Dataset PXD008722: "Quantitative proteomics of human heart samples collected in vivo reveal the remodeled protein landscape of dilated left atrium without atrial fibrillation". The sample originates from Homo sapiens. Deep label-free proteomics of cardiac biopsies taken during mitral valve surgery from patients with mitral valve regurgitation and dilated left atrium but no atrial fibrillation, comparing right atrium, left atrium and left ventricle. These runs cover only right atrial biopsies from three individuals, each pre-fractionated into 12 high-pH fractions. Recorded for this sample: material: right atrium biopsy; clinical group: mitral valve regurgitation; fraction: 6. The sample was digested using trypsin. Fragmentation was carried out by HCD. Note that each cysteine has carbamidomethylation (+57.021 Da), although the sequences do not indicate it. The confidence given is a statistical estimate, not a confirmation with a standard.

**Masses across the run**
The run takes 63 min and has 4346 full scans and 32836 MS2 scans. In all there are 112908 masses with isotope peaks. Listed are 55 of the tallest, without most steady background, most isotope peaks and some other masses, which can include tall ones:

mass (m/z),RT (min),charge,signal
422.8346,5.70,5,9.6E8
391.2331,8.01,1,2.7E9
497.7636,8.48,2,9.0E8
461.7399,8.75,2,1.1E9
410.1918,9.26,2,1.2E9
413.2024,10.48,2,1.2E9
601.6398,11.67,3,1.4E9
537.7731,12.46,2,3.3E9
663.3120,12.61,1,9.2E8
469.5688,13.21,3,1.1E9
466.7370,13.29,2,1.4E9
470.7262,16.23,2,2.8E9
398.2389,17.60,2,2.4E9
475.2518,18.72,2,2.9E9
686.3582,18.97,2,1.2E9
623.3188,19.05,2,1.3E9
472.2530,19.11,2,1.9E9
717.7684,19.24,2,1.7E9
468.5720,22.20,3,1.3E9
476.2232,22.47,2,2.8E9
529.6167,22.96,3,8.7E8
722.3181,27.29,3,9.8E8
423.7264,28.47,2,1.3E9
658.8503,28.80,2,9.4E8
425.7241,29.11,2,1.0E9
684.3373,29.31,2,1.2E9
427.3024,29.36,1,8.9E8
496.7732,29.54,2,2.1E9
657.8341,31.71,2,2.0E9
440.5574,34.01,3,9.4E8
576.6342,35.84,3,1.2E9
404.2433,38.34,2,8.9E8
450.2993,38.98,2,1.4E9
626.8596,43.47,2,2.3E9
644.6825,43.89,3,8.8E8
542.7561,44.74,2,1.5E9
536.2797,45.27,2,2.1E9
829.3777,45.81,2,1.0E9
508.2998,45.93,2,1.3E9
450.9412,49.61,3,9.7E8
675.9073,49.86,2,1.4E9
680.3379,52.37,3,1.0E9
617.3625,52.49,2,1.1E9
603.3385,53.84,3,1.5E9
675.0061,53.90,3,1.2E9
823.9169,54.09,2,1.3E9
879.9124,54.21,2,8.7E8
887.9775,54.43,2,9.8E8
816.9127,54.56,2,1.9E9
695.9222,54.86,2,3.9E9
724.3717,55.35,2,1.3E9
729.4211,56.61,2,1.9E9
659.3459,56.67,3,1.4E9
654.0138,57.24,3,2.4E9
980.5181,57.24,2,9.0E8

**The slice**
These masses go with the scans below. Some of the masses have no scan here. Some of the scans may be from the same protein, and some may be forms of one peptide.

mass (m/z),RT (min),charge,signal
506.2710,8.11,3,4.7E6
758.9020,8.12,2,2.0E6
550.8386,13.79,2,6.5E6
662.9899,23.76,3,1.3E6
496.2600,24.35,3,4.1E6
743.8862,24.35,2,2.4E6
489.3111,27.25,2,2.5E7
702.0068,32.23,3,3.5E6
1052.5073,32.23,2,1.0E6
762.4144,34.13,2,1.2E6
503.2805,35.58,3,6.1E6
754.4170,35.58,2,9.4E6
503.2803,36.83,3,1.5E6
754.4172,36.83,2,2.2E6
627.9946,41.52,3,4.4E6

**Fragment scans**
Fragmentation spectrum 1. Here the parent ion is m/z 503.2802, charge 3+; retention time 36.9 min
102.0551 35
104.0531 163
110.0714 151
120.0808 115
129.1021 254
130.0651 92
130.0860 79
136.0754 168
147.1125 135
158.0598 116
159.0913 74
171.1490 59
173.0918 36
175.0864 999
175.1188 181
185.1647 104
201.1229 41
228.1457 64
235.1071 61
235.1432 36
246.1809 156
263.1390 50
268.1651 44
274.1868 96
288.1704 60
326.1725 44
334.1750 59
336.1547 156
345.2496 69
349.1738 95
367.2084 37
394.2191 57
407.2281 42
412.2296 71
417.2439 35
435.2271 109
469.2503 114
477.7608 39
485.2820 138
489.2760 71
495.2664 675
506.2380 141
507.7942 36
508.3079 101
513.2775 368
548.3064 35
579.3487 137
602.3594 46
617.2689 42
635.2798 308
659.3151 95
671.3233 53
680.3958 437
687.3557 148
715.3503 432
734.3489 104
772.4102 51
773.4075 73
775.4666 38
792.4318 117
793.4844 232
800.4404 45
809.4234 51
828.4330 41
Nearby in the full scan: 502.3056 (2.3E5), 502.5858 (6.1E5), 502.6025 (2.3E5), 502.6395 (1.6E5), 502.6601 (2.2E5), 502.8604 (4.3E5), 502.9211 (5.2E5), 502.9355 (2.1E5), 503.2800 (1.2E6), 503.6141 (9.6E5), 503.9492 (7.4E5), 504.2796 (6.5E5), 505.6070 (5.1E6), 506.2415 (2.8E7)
Best hit: RAPSTW(ox)LTAYVVK
Match confidence: 0.90
Protein: Complement C3 (C3, P01024)
Fragment assignments:
102.0551 35 unassigned
104.0531 163 unassigned
110.0714 151 unassigned
120.0808 115 unassigned
129.1021 254 y1-H2O
130.0651 92 unassigned
130.0860 79 y1-NH3
136.0754 168 Y immonium
147.1125 135 y1
158.0598 116 unassigned
159.0913 74 W immonium
171.1490 59 unassigned
173.0918 36 internal-TA
175.0864 999 unassigned
175.1188 181 unassigned
185.1647 104 unassigned
201.1229 41 unassigned
228.1457 64 b2
235.1071 61 internal-AY
235.1432 36 internal-YV-CO
246.1809 156 y2
263.1390 50 internal-YV
268.1651 44 unassigned
274.1868 96 unassigned
288.1704 60 unassigned
326.1725 44 unassigned
334.1750 59 internal-AYV
336.1547 156 internal-TAY
345.2496 69 y3
349.1738 95 b6-H2O^2+
367.2084 37 unassigned
394.2191 57 b4-H2O
407.2281 42 unassigned
412.2296 71 b4
417.2439 35 unassigned
435.2271 109 unassigned
469.2503 114 unassigned
477.7608 39 unassigned
485.2820 138 a5
489.2760 71 y8-H2O^2+
495.2664 675 b5-H2O
506.2380 141 unassigned
507.7942 36 unassigned
508.3079 101 y4
513.2775 368 b5
548.3064 35 unassigned
579.3487 137 y5
602.3594 46 unassigned
617.2689 42 unassigned
635.2798 308 unassigned
659.3151 95 unassigned
671.3233 53 unassigned
680.3958 437 y6
687.3557 148 a6
715.3503 432 b6
734.3489 104 unassigned
772.4102 51 unassigned
773.4075 73 unassigned
775.4666 38 y7-H2O
792.4318 117 unassigned
793.4844 232 y7
800.4404 45 a7
809.4234 51 unassigned
828.4330 41 b7

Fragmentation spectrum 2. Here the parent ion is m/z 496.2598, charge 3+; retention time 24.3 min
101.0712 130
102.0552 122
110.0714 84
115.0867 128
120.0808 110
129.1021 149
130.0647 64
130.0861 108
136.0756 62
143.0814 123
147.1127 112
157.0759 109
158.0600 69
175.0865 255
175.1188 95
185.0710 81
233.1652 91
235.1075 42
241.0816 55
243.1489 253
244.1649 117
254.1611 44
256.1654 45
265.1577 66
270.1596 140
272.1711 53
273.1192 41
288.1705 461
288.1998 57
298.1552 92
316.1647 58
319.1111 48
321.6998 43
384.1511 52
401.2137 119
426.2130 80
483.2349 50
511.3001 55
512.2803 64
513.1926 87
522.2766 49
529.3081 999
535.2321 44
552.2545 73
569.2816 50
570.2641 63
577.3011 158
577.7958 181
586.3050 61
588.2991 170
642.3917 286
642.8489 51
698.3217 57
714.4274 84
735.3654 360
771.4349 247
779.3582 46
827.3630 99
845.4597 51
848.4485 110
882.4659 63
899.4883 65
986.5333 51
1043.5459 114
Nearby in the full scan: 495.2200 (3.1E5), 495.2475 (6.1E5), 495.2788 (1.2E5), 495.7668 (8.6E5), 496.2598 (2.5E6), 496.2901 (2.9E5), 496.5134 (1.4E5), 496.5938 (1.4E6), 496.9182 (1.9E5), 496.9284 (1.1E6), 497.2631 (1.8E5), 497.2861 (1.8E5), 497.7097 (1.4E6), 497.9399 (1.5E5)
Best hit: W(ox)LQGSQELPREK
Match confidence: 0.90
Protein: Immunoglobulin heavy constant alpha 1 (IGHA1, P01876) (or a close relative)
Fragment assignments:
101.0712 130 Q immonium
102.0552 122 E immonium
110.0714 84 unassigned
115.0867 128 unassigned
120.0808 110 unassigned
129.1021 149 y1-H2O
130.0647 64 unassigned
130.0861 108 y1-NH3
136.0756 62 unassigned
143.0814 123 unassigned
147.1127 112 y1
157.0759 109 unassigned
158.0600 69 unassigned
175.0865 255 a1
175.1188 95 unassigned
185.0710 81 unassigned
233.1652 91 unassigned
235.1075 42 unassigned
241.0816 55 unassigned
243.1489 253 unassigned
244.1649 117 unassigned
254.1611 44 internal-PR
256.1654 45 unassigned
265.1577 66 y4^2+
270.1596 140 unassigned
272.1711 53 unassigned
273.1192 41 internal-QGS
288.1705 461 a2
288.1998 57 unassigned
298.1552 92 b2-H2O
316.1647 58 b2
319.1111 48 unassigned
321.6998 43 y5^2+
384.1511 52 unassigned
401.2137 119 unassigned
426.2130 80 b3-H2O
483.2349 50 b4-H2O
511.3001 55 y4-H2O
512.2803 64 y4-NH3
513.1926 87 unassigned
522.2766 49 y9^2+
529.3081 999 y4
535.2321 44 unassigned
552.2545 73 unassigned
569.2816 50 unassigned
570.2641 63 b5-H2O
577.3011 158 y10-H2O^2+
577.7958 181 y10-NH3^2+
586.3050 61 y10^2+
588.2991 170 unassigned
642.3917 286 y5
642.8489 51 y11^2+
698.3217 57 b6-H2O
714.4274 84 unassigned
735.3654 360 unassigned
771.4349 247 y6
779.3582 46 unassigned
827.3630 99 b7-H2O
845.4597 51 unassigned
848.4485 110 unassigned
882.4659 63 y7-NH3
899.4883 65 y7
986.5333 51 y8
1043.5459 114 y9

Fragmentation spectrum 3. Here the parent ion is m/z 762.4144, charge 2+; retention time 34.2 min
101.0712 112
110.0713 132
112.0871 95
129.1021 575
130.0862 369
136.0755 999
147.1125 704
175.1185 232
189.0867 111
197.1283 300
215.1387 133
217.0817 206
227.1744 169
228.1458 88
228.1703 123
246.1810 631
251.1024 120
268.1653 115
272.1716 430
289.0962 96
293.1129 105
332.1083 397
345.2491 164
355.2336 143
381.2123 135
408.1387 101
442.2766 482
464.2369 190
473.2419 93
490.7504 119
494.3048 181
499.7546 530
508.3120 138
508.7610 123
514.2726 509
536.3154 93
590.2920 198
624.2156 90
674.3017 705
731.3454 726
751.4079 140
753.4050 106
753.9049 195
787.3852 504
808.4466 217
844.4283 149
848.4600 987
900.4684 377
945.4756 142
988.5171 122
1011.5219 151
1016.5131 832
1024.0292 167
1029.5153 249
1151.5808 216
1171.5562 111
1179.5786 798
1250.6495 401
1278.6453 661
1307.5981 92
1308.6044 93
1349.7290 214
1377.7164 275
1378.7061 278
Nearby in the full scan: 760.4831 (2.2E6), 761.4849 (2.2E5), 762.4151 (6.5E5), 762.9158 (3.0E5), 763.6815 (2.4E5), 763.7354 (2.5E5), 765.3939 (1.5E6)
Relative to scan 1, the neutral mass is about 16.00 Da heavier. Recurring here: that scan's b2, y1, y2, y3 and y4. Shifted by that mass: scan 1's b6 to 731.35, b7 to 844.43.
Best hit: RAPSTW(diox)LTAYVVK
Match confidence: 0.85
Protein: Complement C3 (C3, P01024)
Fragment assignments:
101.0712 112 unassigned
110.0713 132 unassigned
112.0871 95 R-NH3 immonium
129.1021 575 y1-H2O
130.0862 369 y1-NH3
136.0755 999 Y immonium
147.1125 704 y1
175.1185 232 unassigned
189.0867 111 internal-ST
197.1283 300 internal-LT-H2O
215.1387 133 internal-LT
217.0817 206 unassigned
227.1744 169 unassigned
228.1458 88 b2
228.1703 123 y2-H2O
246.1810 631 y2
251.1024 120 unassigned
268.1653 115 unassigned
272.1716 430 unassigned
289.0962 96 unassigned
293.1129 105 unassigned
332.1083 397 unassigned
345.2491 164 y3
355.2336 143 unassigned
381.2123 135 unassigned
408.1387 101 unassigned
442.2766 482 unassigned
464.2369 190 b8-H2O^2+
473.2419 93 b8^2+
490.7504 119 unassigned
494.3048 181 unassigned
499.7546 530 b9-H2O^2+
508.3120 138 y4
508.7610 123 b9^2+
514.2726 509 unassigned
536.3154 93 unassigned
590.2920 198 b10^2+
624.2156 90 unassigned
674.3017 705 unassigned
731.3454 726 b6
751.4079 140 unassigned
753.4050 106 p-H2O^2+
753.9049 195 p-NH3^2+
787.3852 504 unassigned
808.4466 217 unassigned
844.4283 149 b7
848.4600 987 unassigned
900.4684 377 unassigned
945.4756 142 b8
988.5171 122 a9
1011.5219 151 unassigned
1016.5131 832 b9
1024.0292 167 unassigned
1029.5153 249 unassigned
1151.5808 216 a10
1171.5562 111 unassigned
1179.5786 798 b10
1250.6495 401 a11
1278.6453 661 b11
1307.5981 92 unassigned
1308.6044 93 unassigned
1349.7290 214 unassigned
1377.7164 275 b12
1378.7061 278 unassigned

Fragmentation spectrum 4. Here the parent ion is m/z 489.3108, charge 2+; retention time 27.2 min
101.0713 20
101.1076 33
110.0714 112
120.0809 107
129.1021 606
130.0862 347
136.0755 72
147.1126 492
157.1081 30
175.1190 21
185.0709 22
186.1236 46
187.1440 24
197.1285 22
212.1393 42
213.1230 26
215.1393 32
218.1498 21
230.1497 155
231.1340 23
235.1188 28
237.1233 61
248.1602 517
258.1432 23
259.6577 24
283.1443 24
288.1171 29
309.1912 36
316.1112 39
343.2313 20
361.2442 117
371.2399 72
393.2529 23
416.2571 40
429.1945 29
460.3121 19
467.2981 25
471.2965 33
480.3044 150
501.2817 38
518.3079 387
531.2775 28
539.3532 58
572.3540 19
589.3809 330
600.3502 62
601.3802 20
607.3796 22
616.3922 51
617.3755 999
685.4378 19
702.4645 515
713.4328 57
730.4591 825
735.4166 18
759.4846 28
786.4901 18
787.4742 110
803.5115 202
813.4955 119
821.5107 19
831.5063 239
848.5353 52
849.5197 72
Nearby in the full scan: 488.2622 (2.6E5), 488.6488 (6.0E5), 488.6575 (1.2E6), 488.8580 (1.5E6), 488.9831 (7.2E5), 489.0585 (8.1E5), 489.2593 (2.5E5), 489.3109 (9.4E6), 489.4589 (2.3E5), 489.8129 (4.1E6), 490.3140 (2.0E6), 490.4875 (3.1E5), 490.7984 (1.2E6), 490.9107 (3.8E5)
Best hit: RTIFVLTK
Match confidence: 0.99
Protein: Dynamin-like GTPase OPA1, mitochondrial (OPA1, O60313)
Fragment assignments:
101.0713 20 unassigned
101.1076 33 K immonium
110.0714 112 unassigned
120.0809 107 F immonium
129.1021 606 y1-H2O
130.0862 347 y1-NH3
136.0755 72 unassigned
147.1126 492 y1
157.1081 30 unassigned
175.1190 21 unassigned
185.0709 22 unassigned
186.1236 46 unassigned
187.1440 24 internal-TI-CO
197.1285 22 internal-TI-H2O
212.1393 42 unassigned
213.1230 26 unassigned
215.1393 32 internal-TI
218.1498 21 unassigned
230.1497 155 y2-H2O
231.1340 23 y2-NH3
235.1188 28 unassigned
237.1233 61 unassigned
248.1602 517 y2
258.1432 23 unassigned
259.6577 24 b4^2+
283.1443 24 unassigned
288.1171 29 unassigned
309.1912 36 b5^2+
316.1112 39 unassigned
343.2313 20 y3-H2O
361.2442 117 y3
371.2399 72 b3
393.2529 23 unassigned
416.2571 40 b7^2+
429.1945 29 unassigned
460.3121 19 y4
467.2981 25 unassigned
471.2965 33 unassigned
480.3044 150 p-H2O^2+
501.2817 38 b4-NH3
518.3079 387 b4
531.2775 28 unassigned
539.3532 58 unassigned
572.3540 19 unassigned
589.3809 330 a5
600.3502 62 b5-NH3
601.3802 20 unassigned
607.3796 22 y5
616.3922 51 unassigned
617.3755 999 b5
685.4378 19 unassigned
702.4645 515 a6
713.4328 57 b6-NH3
730.4591 825 b6
735.4166 18 unassigned
759.4846 28 unassigned
786.4901 18 unassigned
787.4742 110 unassigned
803.5115 202 a7
813.4955 119 b7-H2O
821.5107 19 y7
831.5063 239 b7
848.5353 52 unassigned
849.5197 72 unassigned

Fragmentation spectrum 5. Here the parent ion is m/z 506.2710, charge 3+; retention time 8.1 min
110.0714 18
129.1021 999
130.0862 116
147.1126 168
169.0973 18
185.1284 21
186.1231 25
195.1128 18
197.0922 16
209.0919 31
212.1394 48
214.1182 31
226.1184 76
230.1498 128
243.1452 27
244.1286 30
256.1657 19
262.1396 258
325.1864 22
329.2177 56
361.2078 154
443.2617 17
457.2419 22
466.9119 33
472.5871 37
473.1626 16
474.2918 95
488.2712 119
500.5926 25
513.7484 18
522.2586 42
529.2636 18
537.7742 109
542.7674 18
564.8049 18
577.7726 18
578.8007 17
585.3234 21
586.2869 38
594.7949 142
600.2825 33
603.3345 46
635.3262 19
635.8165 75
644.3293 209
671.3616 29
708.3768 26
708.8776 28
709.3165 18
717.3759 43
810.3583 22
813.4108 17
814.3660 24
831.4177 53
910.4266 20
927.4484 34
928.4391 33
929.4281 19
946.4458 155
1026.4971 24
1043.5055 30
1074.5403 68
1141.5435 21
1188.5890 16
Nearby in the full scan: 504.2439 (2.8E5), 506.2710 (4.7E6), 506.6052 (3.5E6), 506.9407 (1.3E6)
Best hit: TKVNKDNNEIVDK
Match confidence: 0.99
Protein: Active breakpoint cluster region-related protein (ABR, Q12979)
Fragment assignments:
110.0714 18 unassigned
129.1021 999 y1-H2O
130.0862 116 y1-NH3
147.1126 168 y1
169.0973 18 unassigned
185.1284 21 unassigned
186.1231 25 internal-VN-CO
195.1128 18 unassigned
197.0922 16 unassigned
209.0919 31 unassigned
212.1394 48 b2-H2O
214.1182 31 internal-VN
226.1184 76 unassigned
230.1498 128 b2
243.1452 27 internal-NK
244.1286 30 y2-H2O
256.1657 19 unassigned
262.1396 258 y2
325.1864 22 unassigned
329.2177 56 b3
361.2078 154 y3
443.2617 17 b4
457.2419 22 internal-VNKD
466.9119 33 unassigned
472.5871 37 y12^3+
473.1626 16 internal-DNNE
474.2918 95 y4
488.2712 119 unassigned
500.5926 25 p-NH3^3+
513.7484 18 b9-NH3^2+
522.2586 42 b9^2+
529.2636 18 y9-NH3^2+
537.7742 109 y9^2+
542.7674 18 unassigned
564.8049 18 unassigned
577.7726 18 unassigned
578.8007 17 b10^2+
585.3234 21 y5-H2O
586.2869 38 y10-NH3^2+
594.7949 142 y10^2+
600.2825 33 unassigned
603.3345 46 y5
635.3262 19 y11-H2O^2+
635.8165 75 y11-NH3^2+
644.3293 209 y11^2+
671.3616 29 unassigned
708.3768 26 y12^2+
708.8776 28 y12^2+ iso1
709.3165 18 unassigned
717.3759 43 y6
810.3583 22 unassigned
813.4108 17 y7-H2O
814.3660 24 unassigned
831.4177 53 y7
910.4266 20 unassigned
927.4484 34 unassigned
928.4391 33 y8-H2O
929.4281 19 y8-NH3
946.4458 155 y8
1026.4971 24 unassigned
1043.5055 30 b9
1074.5403 68 y9
1141.5435 21 unassigned
1188.5890 16 y10

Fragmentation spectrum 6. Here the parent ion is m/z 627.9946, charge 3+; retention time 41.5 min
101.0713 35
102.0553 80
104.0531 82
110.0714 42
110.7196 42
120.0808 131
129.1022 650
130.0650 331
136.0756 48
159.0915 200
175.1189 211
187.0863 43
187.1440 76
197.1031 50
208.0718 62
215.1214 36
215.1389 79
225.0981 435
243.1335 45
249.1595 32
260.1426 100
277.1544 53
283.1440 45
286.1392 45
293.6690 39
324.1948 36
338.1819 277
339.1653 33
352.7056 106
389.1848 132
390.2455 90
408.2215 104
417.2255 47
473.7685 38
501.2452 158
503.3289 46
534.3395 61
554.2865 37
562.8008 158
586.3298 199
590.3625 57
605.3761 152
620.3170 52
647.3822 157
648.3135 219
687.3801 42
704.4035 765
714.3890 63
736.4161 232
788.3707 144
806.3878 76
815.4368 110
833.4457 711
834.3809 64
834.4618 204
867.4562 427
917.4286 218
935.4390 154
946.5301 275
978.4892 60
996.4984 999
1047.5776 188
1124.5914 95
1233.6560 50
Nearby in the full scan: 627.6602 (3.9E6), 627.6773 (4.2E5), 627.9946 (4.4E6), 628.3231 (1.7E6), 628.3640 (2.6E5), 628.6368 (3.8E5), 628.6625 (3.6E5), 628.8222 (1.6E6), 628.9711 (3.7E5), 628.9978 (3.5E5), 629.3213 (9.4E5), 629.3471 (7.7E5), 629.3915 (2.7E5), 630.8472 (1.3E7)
Best hit: SHIYFWTLEGGSLSKR picked at isotope +1
Match confidence: 0.99
Protein: Echinoderm microtubule-associated protein-like 2 (EML2, O95834)
Fragment assignments:
101.0713 35 unassigned
102.0553 80 E immonium
104.0531 82 unassigned
110.0714 42 H immonium
110.7196 42 unassigned
120.0808 131 F immonium
129.1022 650 unassigned
130.0650 331 unassigned
136.0756 48 Y immonium
159.0915 200 W immonium
175.1189 211 y1
187.0863 43 unassigned
187.1440 76 internal-TL-CO
197.1031 50 a2
208.0718 62 unassigned
215.1214 36 unassigned
215.1389 79 internal-TL
225.0981 435 b2
243.1335 45 internal-LE
249.1595 32 internal-IY-CO
260.1426 100 unassigned
277.1544 53 internal-IY
283.1440 45 unassigned
286.1392 45 unassigned
293.6690 39 unassigned
324.1948 36 y6^2+
338.1819 277 b3
339.1653 33 unassigned
352.7056 106 y7^2+
389.1848 132 unassigned
390.2455 90 y3
408.2215 104 y8-H2O^2+
417.2255 47 y8^2+
473.7685 38 y9^2+
501.2452 158 b4
503.3289 46 y4
534.3395 61 unassigned
554.2865 37 unassigned
562.8008 158 unassigned
586.3298 199 unassigned
590.3625 57 y5
605.3761 152 unassigned
620.3170 52 a5
647.3822 157 y6
648.3135 219 b5
687.3801 42 y7-NH3
704.4035 765 y7
714.3890 63 unassigned
736.4161 232 unassigned
788.3707 144 unassigned
806.3878 76 unassigned
815.4368 110 y8-H2O
833.4457 711 y8
834.3809 64 unassigned
834.4618 204 unassigned
867.4562 427 unassigned
917.4286 218 b7-H2O
935.4390 154 b7
946.5301 275 y9
978.4892 60 unassigned
996.4984 999 unassigned
1047.5776 188 y10
1124.5914 95 unassigned
1233.6560 50 y11

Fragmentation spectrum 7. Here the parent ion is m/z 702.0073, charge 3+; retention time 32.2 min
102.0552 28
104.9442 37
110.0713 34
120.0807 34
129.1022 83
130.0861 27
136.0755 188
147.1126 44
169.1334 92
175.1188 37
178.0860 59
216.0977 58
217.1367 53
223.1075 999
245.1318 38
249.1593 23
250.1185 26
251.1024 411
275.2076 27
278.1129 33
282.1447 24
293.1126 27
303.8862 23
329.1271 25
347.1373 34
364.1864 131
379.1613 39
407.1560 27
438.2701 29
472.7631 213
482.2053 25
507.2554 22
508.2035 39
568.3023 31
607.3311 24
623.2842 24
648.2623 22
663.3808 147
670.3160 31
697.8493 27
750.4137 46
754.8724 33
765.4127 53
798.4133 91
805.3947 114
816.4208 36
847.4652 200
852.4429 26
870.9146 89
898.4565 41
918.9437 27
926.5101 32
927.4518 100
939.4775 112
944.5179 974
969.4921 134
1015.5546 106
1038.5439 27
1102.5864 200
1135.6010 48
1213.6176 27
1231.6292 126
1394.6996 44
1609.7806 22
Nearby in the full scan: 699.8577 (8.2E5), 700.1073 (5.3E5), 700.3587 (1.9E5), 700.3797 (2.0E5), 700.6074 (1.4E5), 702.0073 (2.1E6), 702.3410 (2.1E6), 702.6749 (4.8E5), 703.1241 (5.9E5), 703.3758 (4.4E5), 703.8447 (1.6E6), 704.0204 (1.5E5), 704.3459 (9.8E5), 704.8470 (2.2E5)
Best hit: SYLMTNYESAPPSPQYKK
Match confidence: 0.99
Protein: Gamma-glutamylcyclotransferase (GGCT, O75223)
Fragment assignments:
102.0552 28 E immonium
104.9442 37 unassigned
110.0713 34 unassigned
120.0807 34 unassigned
129.1022 83 y1-H2O
130.0861 27 y1-NH3
136.0755 188 Y immonium
147.1126 44 y1
169.1334 92 unassigned
175.1188 37 unassigned
178.0860 59 unassigned
216.0977 58 internal-TN
217.1367 53 internal-LM-CO
223.1075 999 a2
245.1318 38 internal-LM
249.1593 23 unassigned
250.1185 26 internal-NY-CO
251.1024 411 b2
275.2076 27 y2
278.1129 33 internal-NY
282.1447 24 internal-PPS
293.1126 27 internal-YE
303.8862 23 unassigned
329.1271 25 internal-MTN-H2O
347.1373 34 internal-MTN
364.1864 131 b3
379.1613 39 internal-TNY
407.1560 27 internal-NYE
438.2701 29 y3
472.7631 213 y8^2+
482.2053 25 unassigned
507.2554 22 internal-PPSPQ
508.2035 39 internal-TNYE
568.3023 31 unassigned
607.3311 24 unassigned
623.2842 24 unassigned
648.2623 22 unassigned
663.3808 147 y5
670.3160 31 internal-PPSPQY
697.8493 27 y12^2+
750.4137 46 y6
754.8724 33 y13^2+
765.4127 53 unassigned
798.4133 91 unassigned
805.3947 114 y14^2+
816.4208 36 unassigned
847.4652 200 y7
852.4429 26 unassigned
870.9146 89 y15^2+
898.4565 41 unassigned
918.9437 27 y16-NH3^2+
926.5101 32 y8-H2O
927.4518 100 y16^2+
939.4775 112 unassigned
944.5179 974 y8
969.4921 134 unassigned
1015.5546 106 y9
1038.5439 27 unassigned
1102.5864 200 y10
1135.6010 48 unassigned
1213.6176 27 y11-H2O
1231.6292 126 y11
1394.6996 44 y12
1609.7806 22 y14

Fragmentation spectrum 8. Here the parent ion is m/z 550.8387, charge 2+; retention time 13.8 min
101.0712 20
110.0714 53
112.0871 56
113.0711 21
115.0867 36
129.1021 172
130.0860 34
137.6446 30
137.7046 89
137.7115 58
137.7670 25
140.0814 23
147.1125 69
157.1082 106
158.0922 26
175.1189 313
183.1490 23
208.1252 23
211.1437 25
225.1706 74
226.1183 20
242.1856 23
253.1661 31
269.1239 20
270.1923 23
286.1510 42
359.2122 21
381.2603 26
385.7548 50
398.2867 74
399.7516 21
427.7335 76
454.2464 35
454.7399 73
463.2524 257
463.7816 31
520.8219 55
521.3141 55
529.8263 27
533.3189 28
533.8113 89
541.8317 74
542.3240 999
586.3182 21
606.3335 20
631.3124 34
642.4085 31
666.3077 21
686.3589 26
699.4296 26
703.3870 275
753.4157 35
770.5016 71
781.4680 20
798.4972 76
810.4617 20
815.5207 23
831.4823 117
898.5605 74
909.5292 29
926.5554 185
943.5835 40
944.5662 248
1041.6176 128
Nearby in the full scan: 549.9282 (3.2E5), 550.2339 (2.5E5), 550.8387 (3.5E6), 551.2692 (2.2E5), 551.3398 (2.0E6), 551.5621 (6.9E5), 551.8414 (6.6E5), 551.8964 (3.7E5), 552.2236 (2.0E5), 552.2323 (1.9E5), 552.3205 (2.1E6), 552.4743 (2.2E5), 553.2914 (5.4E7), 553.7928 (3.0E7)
Best hit: RLKPFGVQR
Match confidence: 0.99
Protein: Glyoxylate reductase/hydroxypyruvate reductase (GRHPR, Q9UBQ7)
Fragment assignments:
101.0712 20 Q immonium
110.0714 53 unassigned
112.0871 56 R-NH3 immonium
113.0711 21 unassigned
115.0867 36 unassigned
129.1021 172 unassigned
130.0860 34 unassigned
137.6446 30 unassigned
137.7046 89 unassigned
137.7115 58 unassigned
137.7670 25 unassigned
140.0814 23 unassigned
147.1125 69 unassigned
157.1082 106 y1-H2O
158.0922 26 y1-NH3
175.1189 313 y1
183.1490 23 unassigned
208.1252 23 unassigned
211.1437 25 unassigned
225.1706 74 unassigned
226.1183 20 unassigned
242.1856 23 internal-LK
253.1661 31 b2-NH3
269.1239 20 unassigned
270.1923 23 b2
286.1510 42 y2-NH3
359.2122 21 unassigned
381.2603 26 b3-NH3
385.7548 50 unassigned
398.2867 74 b3
399.7516 21 b7^2+
427.7335 76 unassigned
454.2464 35 unassigned
454.7399 73 unassigned
463.2524 257 unassigned
463.7816 31 b8^2+
520.8219 55 unassigned
521.3141 55 unassigned
529.8263 27 unassigned
533.3189 28 unassigned
533.8113 89 unassigned
541.8317 74 p-H2O^2+
542.3240 999 p-NH3^2+
586.3182 21 unassigned
606.3335 20 y5
631.3124 34 unassigned
642.4085 31 b5
666.3077 21 unassigned
686.3589 26 y6-NH3
699.4296 26 b6
703.3870 275 y6
753.4157 35 unassigned
770.5016 71 a7
781.4680 20 b7-NH3
798.4972 76 b7
810.4617 20 unassigned
815.5207 23 unassigned
831.4823 117 y7
898.5605 74 a8
909.5292 29 b8-NH3
926.5554 185 b8
943.5835 40 unassigned
944.5662 248 y8
1041.6176 128 unassigned

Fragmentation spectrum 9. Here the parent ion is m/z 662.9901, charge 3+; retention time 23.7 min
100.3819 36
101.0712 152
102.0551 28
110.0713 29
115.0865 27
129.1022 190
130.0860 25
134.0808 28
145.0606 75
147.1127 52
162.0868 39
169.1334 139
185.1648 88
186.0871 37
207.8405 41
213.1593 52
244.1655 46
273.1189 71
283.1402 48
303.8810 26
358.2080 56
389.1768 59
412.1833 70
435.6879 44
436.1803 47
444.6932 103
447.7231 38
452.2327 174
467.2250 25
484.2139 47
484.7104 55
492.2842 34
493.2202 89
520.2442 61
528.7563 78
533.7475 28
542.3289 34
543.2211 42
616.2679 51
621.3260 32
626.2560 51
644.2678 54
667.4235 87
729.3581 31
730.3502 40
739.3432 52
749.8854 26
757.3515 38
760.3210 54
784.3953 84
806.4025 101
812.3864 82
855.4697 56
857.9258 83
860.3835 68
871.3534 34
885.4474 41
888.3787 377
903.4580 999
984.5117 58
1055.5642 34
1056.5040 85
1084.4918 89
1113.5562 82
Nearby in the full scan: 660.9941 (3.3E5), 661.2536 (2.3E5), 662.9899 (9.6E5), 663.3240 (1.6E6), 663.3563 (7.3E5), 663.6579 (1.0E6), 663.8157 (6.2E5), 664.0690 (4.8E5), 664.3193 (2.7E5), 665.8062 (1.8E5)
Best hit: SGQSEDRQPVPGQQ(deam)MTLK
Match confidence: 0.90
Alternative assignments: SGQSEDRQPVPGQ(deam)QMTLK - 0.05
The doubt is over which residue is modified.
Protein: Complement C3 (C3, P01024)
Fragment assignments, taking the likeliest candidate:
100.3819 36 unassigned
101.0712 152 Q immonium
102.0551 28 E immonium
110.0713 29 unassigned
115.0865 27 unassigned
129.1022 190 y1-H2O
130.0860 25 y1-NH3
134.0808 28 unassigned
145.0606 75 b2
147.1127 52 y1
162.0868 39 unassigned
169.1334 139 unassigned
185.1648 88 unassigned
186.0871 37 internal-GQ
207.8405 41 unassigned
213.1593 52 unassigned
244.1655 46 unassigned
273.1189 71 b3
283.1402 48 internal-PGQ
303.8810 26 unassigned
358.2080 56 unassigned
389.1768 59 unassigned
412.1833 70 internal-PGQQ(deam)
435.6879 44 b8-H2O^2+
436.1803 47 b8-NH3^2+
444.6932 103 b8^2+
447.7231 38 unassigned
452.2327 174 y8^2+
467.2250 25 unassigned
484.2139 47 b9-H2O^2+
484.7104 55 b9-NH3^2+
492.2842 34 y4
493.2202 89 b9^2+
520.2442 61 unassigned
528.7563 78 unassigned
533.7475 28 b10-H2O^2+
542.3289 34 unassigned
543.2211 42 internal-PGQQ(deam)M
616.2679 51 unassigned
621.3260 32 y5
626.2560 51 unassigned
644.2678 54 internal-PGQQ(deam)MT
667.4235 87 unassigned
729.3581 31 unassigned
730.3502 40 unassigned
739.3432 52 unassigned
749.8854 26 y13^2+
757.3515 38 unassigned
760.3210 54 b7
784.3953 84 unassigned
806.4025 101 y7
812.3864 82 unassigned
855.4697 56 unassigned
857.9258 83 y15^2+
860.3835 68 a8
871.3534 34 b8-NH3
885.4474 41 y8-H2O
888.3787 377 b8
903.4580 999 y8
984.5117 58 y9-H2O
1055.5642 34 unassigned
1056.5040 85 a10
1084.4918 89 b10
1113.5562 82 unassigned

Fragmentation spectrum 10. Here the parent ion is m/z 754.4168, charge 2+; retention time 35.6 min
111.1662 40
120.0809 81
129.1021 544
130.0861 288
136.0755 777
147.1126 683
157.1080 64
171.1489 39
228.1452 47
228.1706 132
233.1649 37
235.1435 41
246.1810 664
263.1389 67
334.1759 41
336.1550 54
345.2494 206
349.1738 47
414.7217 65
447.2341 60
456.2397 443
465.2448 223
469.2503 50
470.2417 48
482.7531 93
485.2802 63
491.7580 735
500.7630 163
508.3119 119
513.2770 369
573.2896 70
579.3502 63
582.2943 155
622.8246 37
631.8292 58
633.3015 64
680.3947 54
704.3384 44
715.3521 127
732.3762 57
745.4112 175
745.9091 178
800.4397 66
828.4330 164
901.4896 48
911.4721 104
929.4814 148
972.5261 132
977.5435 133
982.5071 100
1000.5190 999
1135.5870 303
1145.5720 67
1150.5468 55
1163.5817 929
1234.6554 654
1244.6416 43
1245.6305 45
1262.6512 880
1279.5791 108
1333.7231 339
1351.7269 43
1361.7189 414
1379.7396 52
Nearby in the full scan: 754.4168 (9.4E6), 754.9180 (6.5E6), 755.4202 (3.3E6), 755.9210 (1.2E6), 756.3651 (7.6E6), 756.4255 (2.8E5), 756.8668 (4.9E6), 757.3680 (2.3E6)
Same neutral mass as scan 1, in a different charge state. Shared peaks include scan 1's b6, b7, y1, y2, y3, y4, y5 and y6.
Best hit: RAPSTW(ox)LTAYVVK
Match confidence: 0.90
Protein: Complement C3 (C3, P01024)
Fragment assignments:
111.1662 40 unassigned
120.0809 81 unassigned
129.1021 544 y1-H2O
130.0861 288 y1-NH3
136.0755 777 Y immonium
147.1126 683 y1
157.1080 64 unassigned
171.1489 39 unassigned
228.1452 47 b2
228.1706 132 y2-H2O
233.1649 37 unassigned
235.1435 41 internal-YV-CO
246.1810 664 y2
263.1389 67 internal-YV
334.1759 41 internal-AYV
336.1550 54 internal-TAY
345.2494 206 y3
349.1738 47 b6-H2O^2+
414.7217 65 b7^2+
447.2341 60 unassigned
456.2397 443 b8-H2O^2+
465.2448 223 b8^2+
469.2503 50 unassigned
470.2417 48 unassigned
482.7531 93 unassigned
485.2802 63 a5
491.7580 735 b9-H2O^2+
500.7630 163 b9^2+
508.3119 119 y4
513.2770 369 b5
573.2896 70 b10-H2O^2+
579.3502 63 y5
582.2943 155 b10^2+
622.8246 37 b11-H2O^2+
631.8292 58 b11^2+
633.3015 64 unassigned
680.3947 54 y6
704.3384 44 unassigned
715.3521 127 b6
732.3762 57 unassigned
745.4112 175 p-H2O^2+
745.9091 178 p-NH3^2+
800.4397 66 a7
828.4330 164 b7
901.4896 48 a8
911.4721 104 b8-H2O
929.4814 148 b8
972.5261 132 a9
977.5435 133 y8-H2O
982.5071 100 b9-H2O
1000.5190 999 b9
1135.5870 303 a10
1145.5720 67 b10-H2O
1150.5468 55 unassigned
1163.5817 929 b10
1234.6554 654 a11
1244.6416 43 b11-H2O
1245.6305 45 b11-NH3
1262.6512 880 b11
1279.5791 108 unassigned
1333.7231 339 y12-H2O
1351.7269 43 y12
1361.7189 414 b12
1379.7396 52 unassigned

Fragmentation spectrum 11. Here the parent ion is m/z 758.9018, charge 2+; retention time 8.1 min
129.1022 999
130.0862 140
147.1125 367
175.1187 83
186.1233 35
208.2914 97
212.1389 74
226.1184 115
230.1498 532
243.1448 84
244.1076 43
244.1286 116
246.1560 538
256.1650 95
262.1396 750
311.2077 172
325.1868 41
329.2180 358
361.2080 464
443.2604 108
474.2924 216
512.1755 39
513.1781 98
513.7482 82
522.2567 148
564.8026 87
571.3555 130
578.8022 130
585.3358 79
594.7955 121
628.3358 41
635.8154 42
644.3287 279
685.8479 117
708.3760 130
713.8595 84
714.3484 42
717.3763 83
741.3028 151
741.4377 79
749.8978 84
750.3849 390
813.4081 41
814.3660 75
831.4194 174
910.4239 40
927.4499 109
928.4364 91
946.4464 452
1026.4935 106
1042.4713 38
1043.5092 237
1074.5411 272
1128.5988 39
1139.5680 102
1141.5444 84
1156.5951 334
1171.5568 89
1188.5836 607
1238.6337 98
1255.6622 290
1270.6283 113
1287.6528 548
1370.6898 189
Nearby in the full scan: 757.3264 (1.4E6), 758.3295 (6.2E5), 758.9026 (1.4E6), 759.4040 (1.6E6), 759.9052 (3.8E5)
The same neutral mass as scan 5, at another charge and at about the same time. Shared peaks include that scan's y6, y7, y8, y9, y10, y10^2+, y11^2+ and y12^2+.
Best hit: TKVNKDNNEIVDK
Match confidence: 0.99
Protein: Active breakpoint cluster region-related protein (ABR, Q12979)
Fragment assignments:
129.1022 999 y1-H2O
130.0862 140 y1-NH3
147.1125 367 y1
175.1187 83 unassigned
186.1233 35 unassigned
208.2914 97 unassigned
212.1389 74 b2-H2O
226.1184 115 unassigned
230.1498 532 b2
243.1448 84 internal-NK
244.1076 43 unassigned
244.1286 116 y2-H2O
246.1560 538 unassigned
256.1650 95 unassigned
262.1396 750 y2
311.2077 172 b3-H2O
325.1868 41 unassigned
329.2180 358 b3
361.2080 464 y3
443.2604 108 b4
474.2924 216 y4
512.1755 39 unassigned
513.1781 98 unassigned
513.7482 82 b9-NH3^2+
522.2567 148 b9^2+
564.8026 87 unassigned
571.3555 130 b5
578.8022 130 b10^2+
585.3358 79 unassigned
594.7955 121 y10^2+
628.3358 41 b11^2+
635.8154 42 y11-NH3^2+
644.3287 279 y11^2+
685.8479 117 b12^2+
708.3760 130 y12^2+
713.8595 84 unassigned
714.3484 42 unassigned
717.3763 83 y6
741.3028 151 unassigned
741.4377 79 unassigned
749.8978 84 p-H2O^2+
750.3849 390 p-NH3^2+
813.4081 41 y7-H2O
814.3660 75 unassigned
831.4194 174 y7
910.4239 40 unassigned
927.4499 109 unassigned
928.4364 91 y8-H2O
946.4464 452 y8
1026.4935 106 unassigned
1042.4713 38 unassigned
1043.5092 237 b9
1074.5411 272 y9
1128.5988 39 a10
1139.5680 102 b10-NH3
1141.5444 84 unassigned
1156.5951 334 b10
1171.5568 89 y10-NH3
1188.5836 607 y10
1238.6337 98 b11-NH3
1255.6622 290 b11
1270.6283 113 y11-NH3
1287.6528 548 y11
1370.6898 189 b12

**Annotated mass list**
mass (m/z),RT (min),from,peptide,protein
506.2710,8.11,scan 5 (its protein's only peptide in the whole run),TKVNKDNNEIVDK,ABR (rests on one peptide)
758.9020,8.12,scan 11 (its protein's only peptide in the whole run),TKVNKDNNEIVDK,ABR (rests on one peptide)
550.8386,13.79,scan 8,RLKPFGVQR,GRHPR
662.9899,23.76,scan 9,SGQSEDRQPVPGQQ(deam)MTLK (site uncertain),C3
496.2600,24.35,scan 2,W(ox)LQGSQELPREK,IGHA1 (or a close relative)
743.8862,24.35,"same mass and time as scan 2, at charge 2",W(ox)LQGSQELPREK,IGHA1 (or a close relative)
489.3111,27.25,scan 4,RTIFVLTK,OPA1
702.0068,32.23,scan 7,SYLMTNYESAPPSPQYKK,GGCT
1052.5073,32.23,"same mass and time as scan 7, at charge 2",SYLMTNYESAPPSPQYKK,GGCT
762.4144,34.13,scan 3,RAPSTW(diox)LTAYVVK,C3
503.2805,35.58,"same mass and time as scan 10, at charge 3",RAPSTW(ox)LTAYVVK,C3
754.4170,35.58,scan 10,RAPSTW(ox)LTAYVVK,C3
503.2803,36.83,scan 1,RAPSTW(ox)LTAYVVK,C3
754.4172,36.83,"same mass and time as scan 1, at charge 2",RAPSTW(ox)LTAYVVK,C3
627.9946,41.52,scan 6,SHIYFWTLEGGSLSKR picked at isotope +1,EML2

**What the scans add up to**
- Scans 1, 3, 9 and 10: 2 peptides of Complement C3 (C3, P01024). These scans cover residues 567-584 and 1072-1084 of its 1663 residues.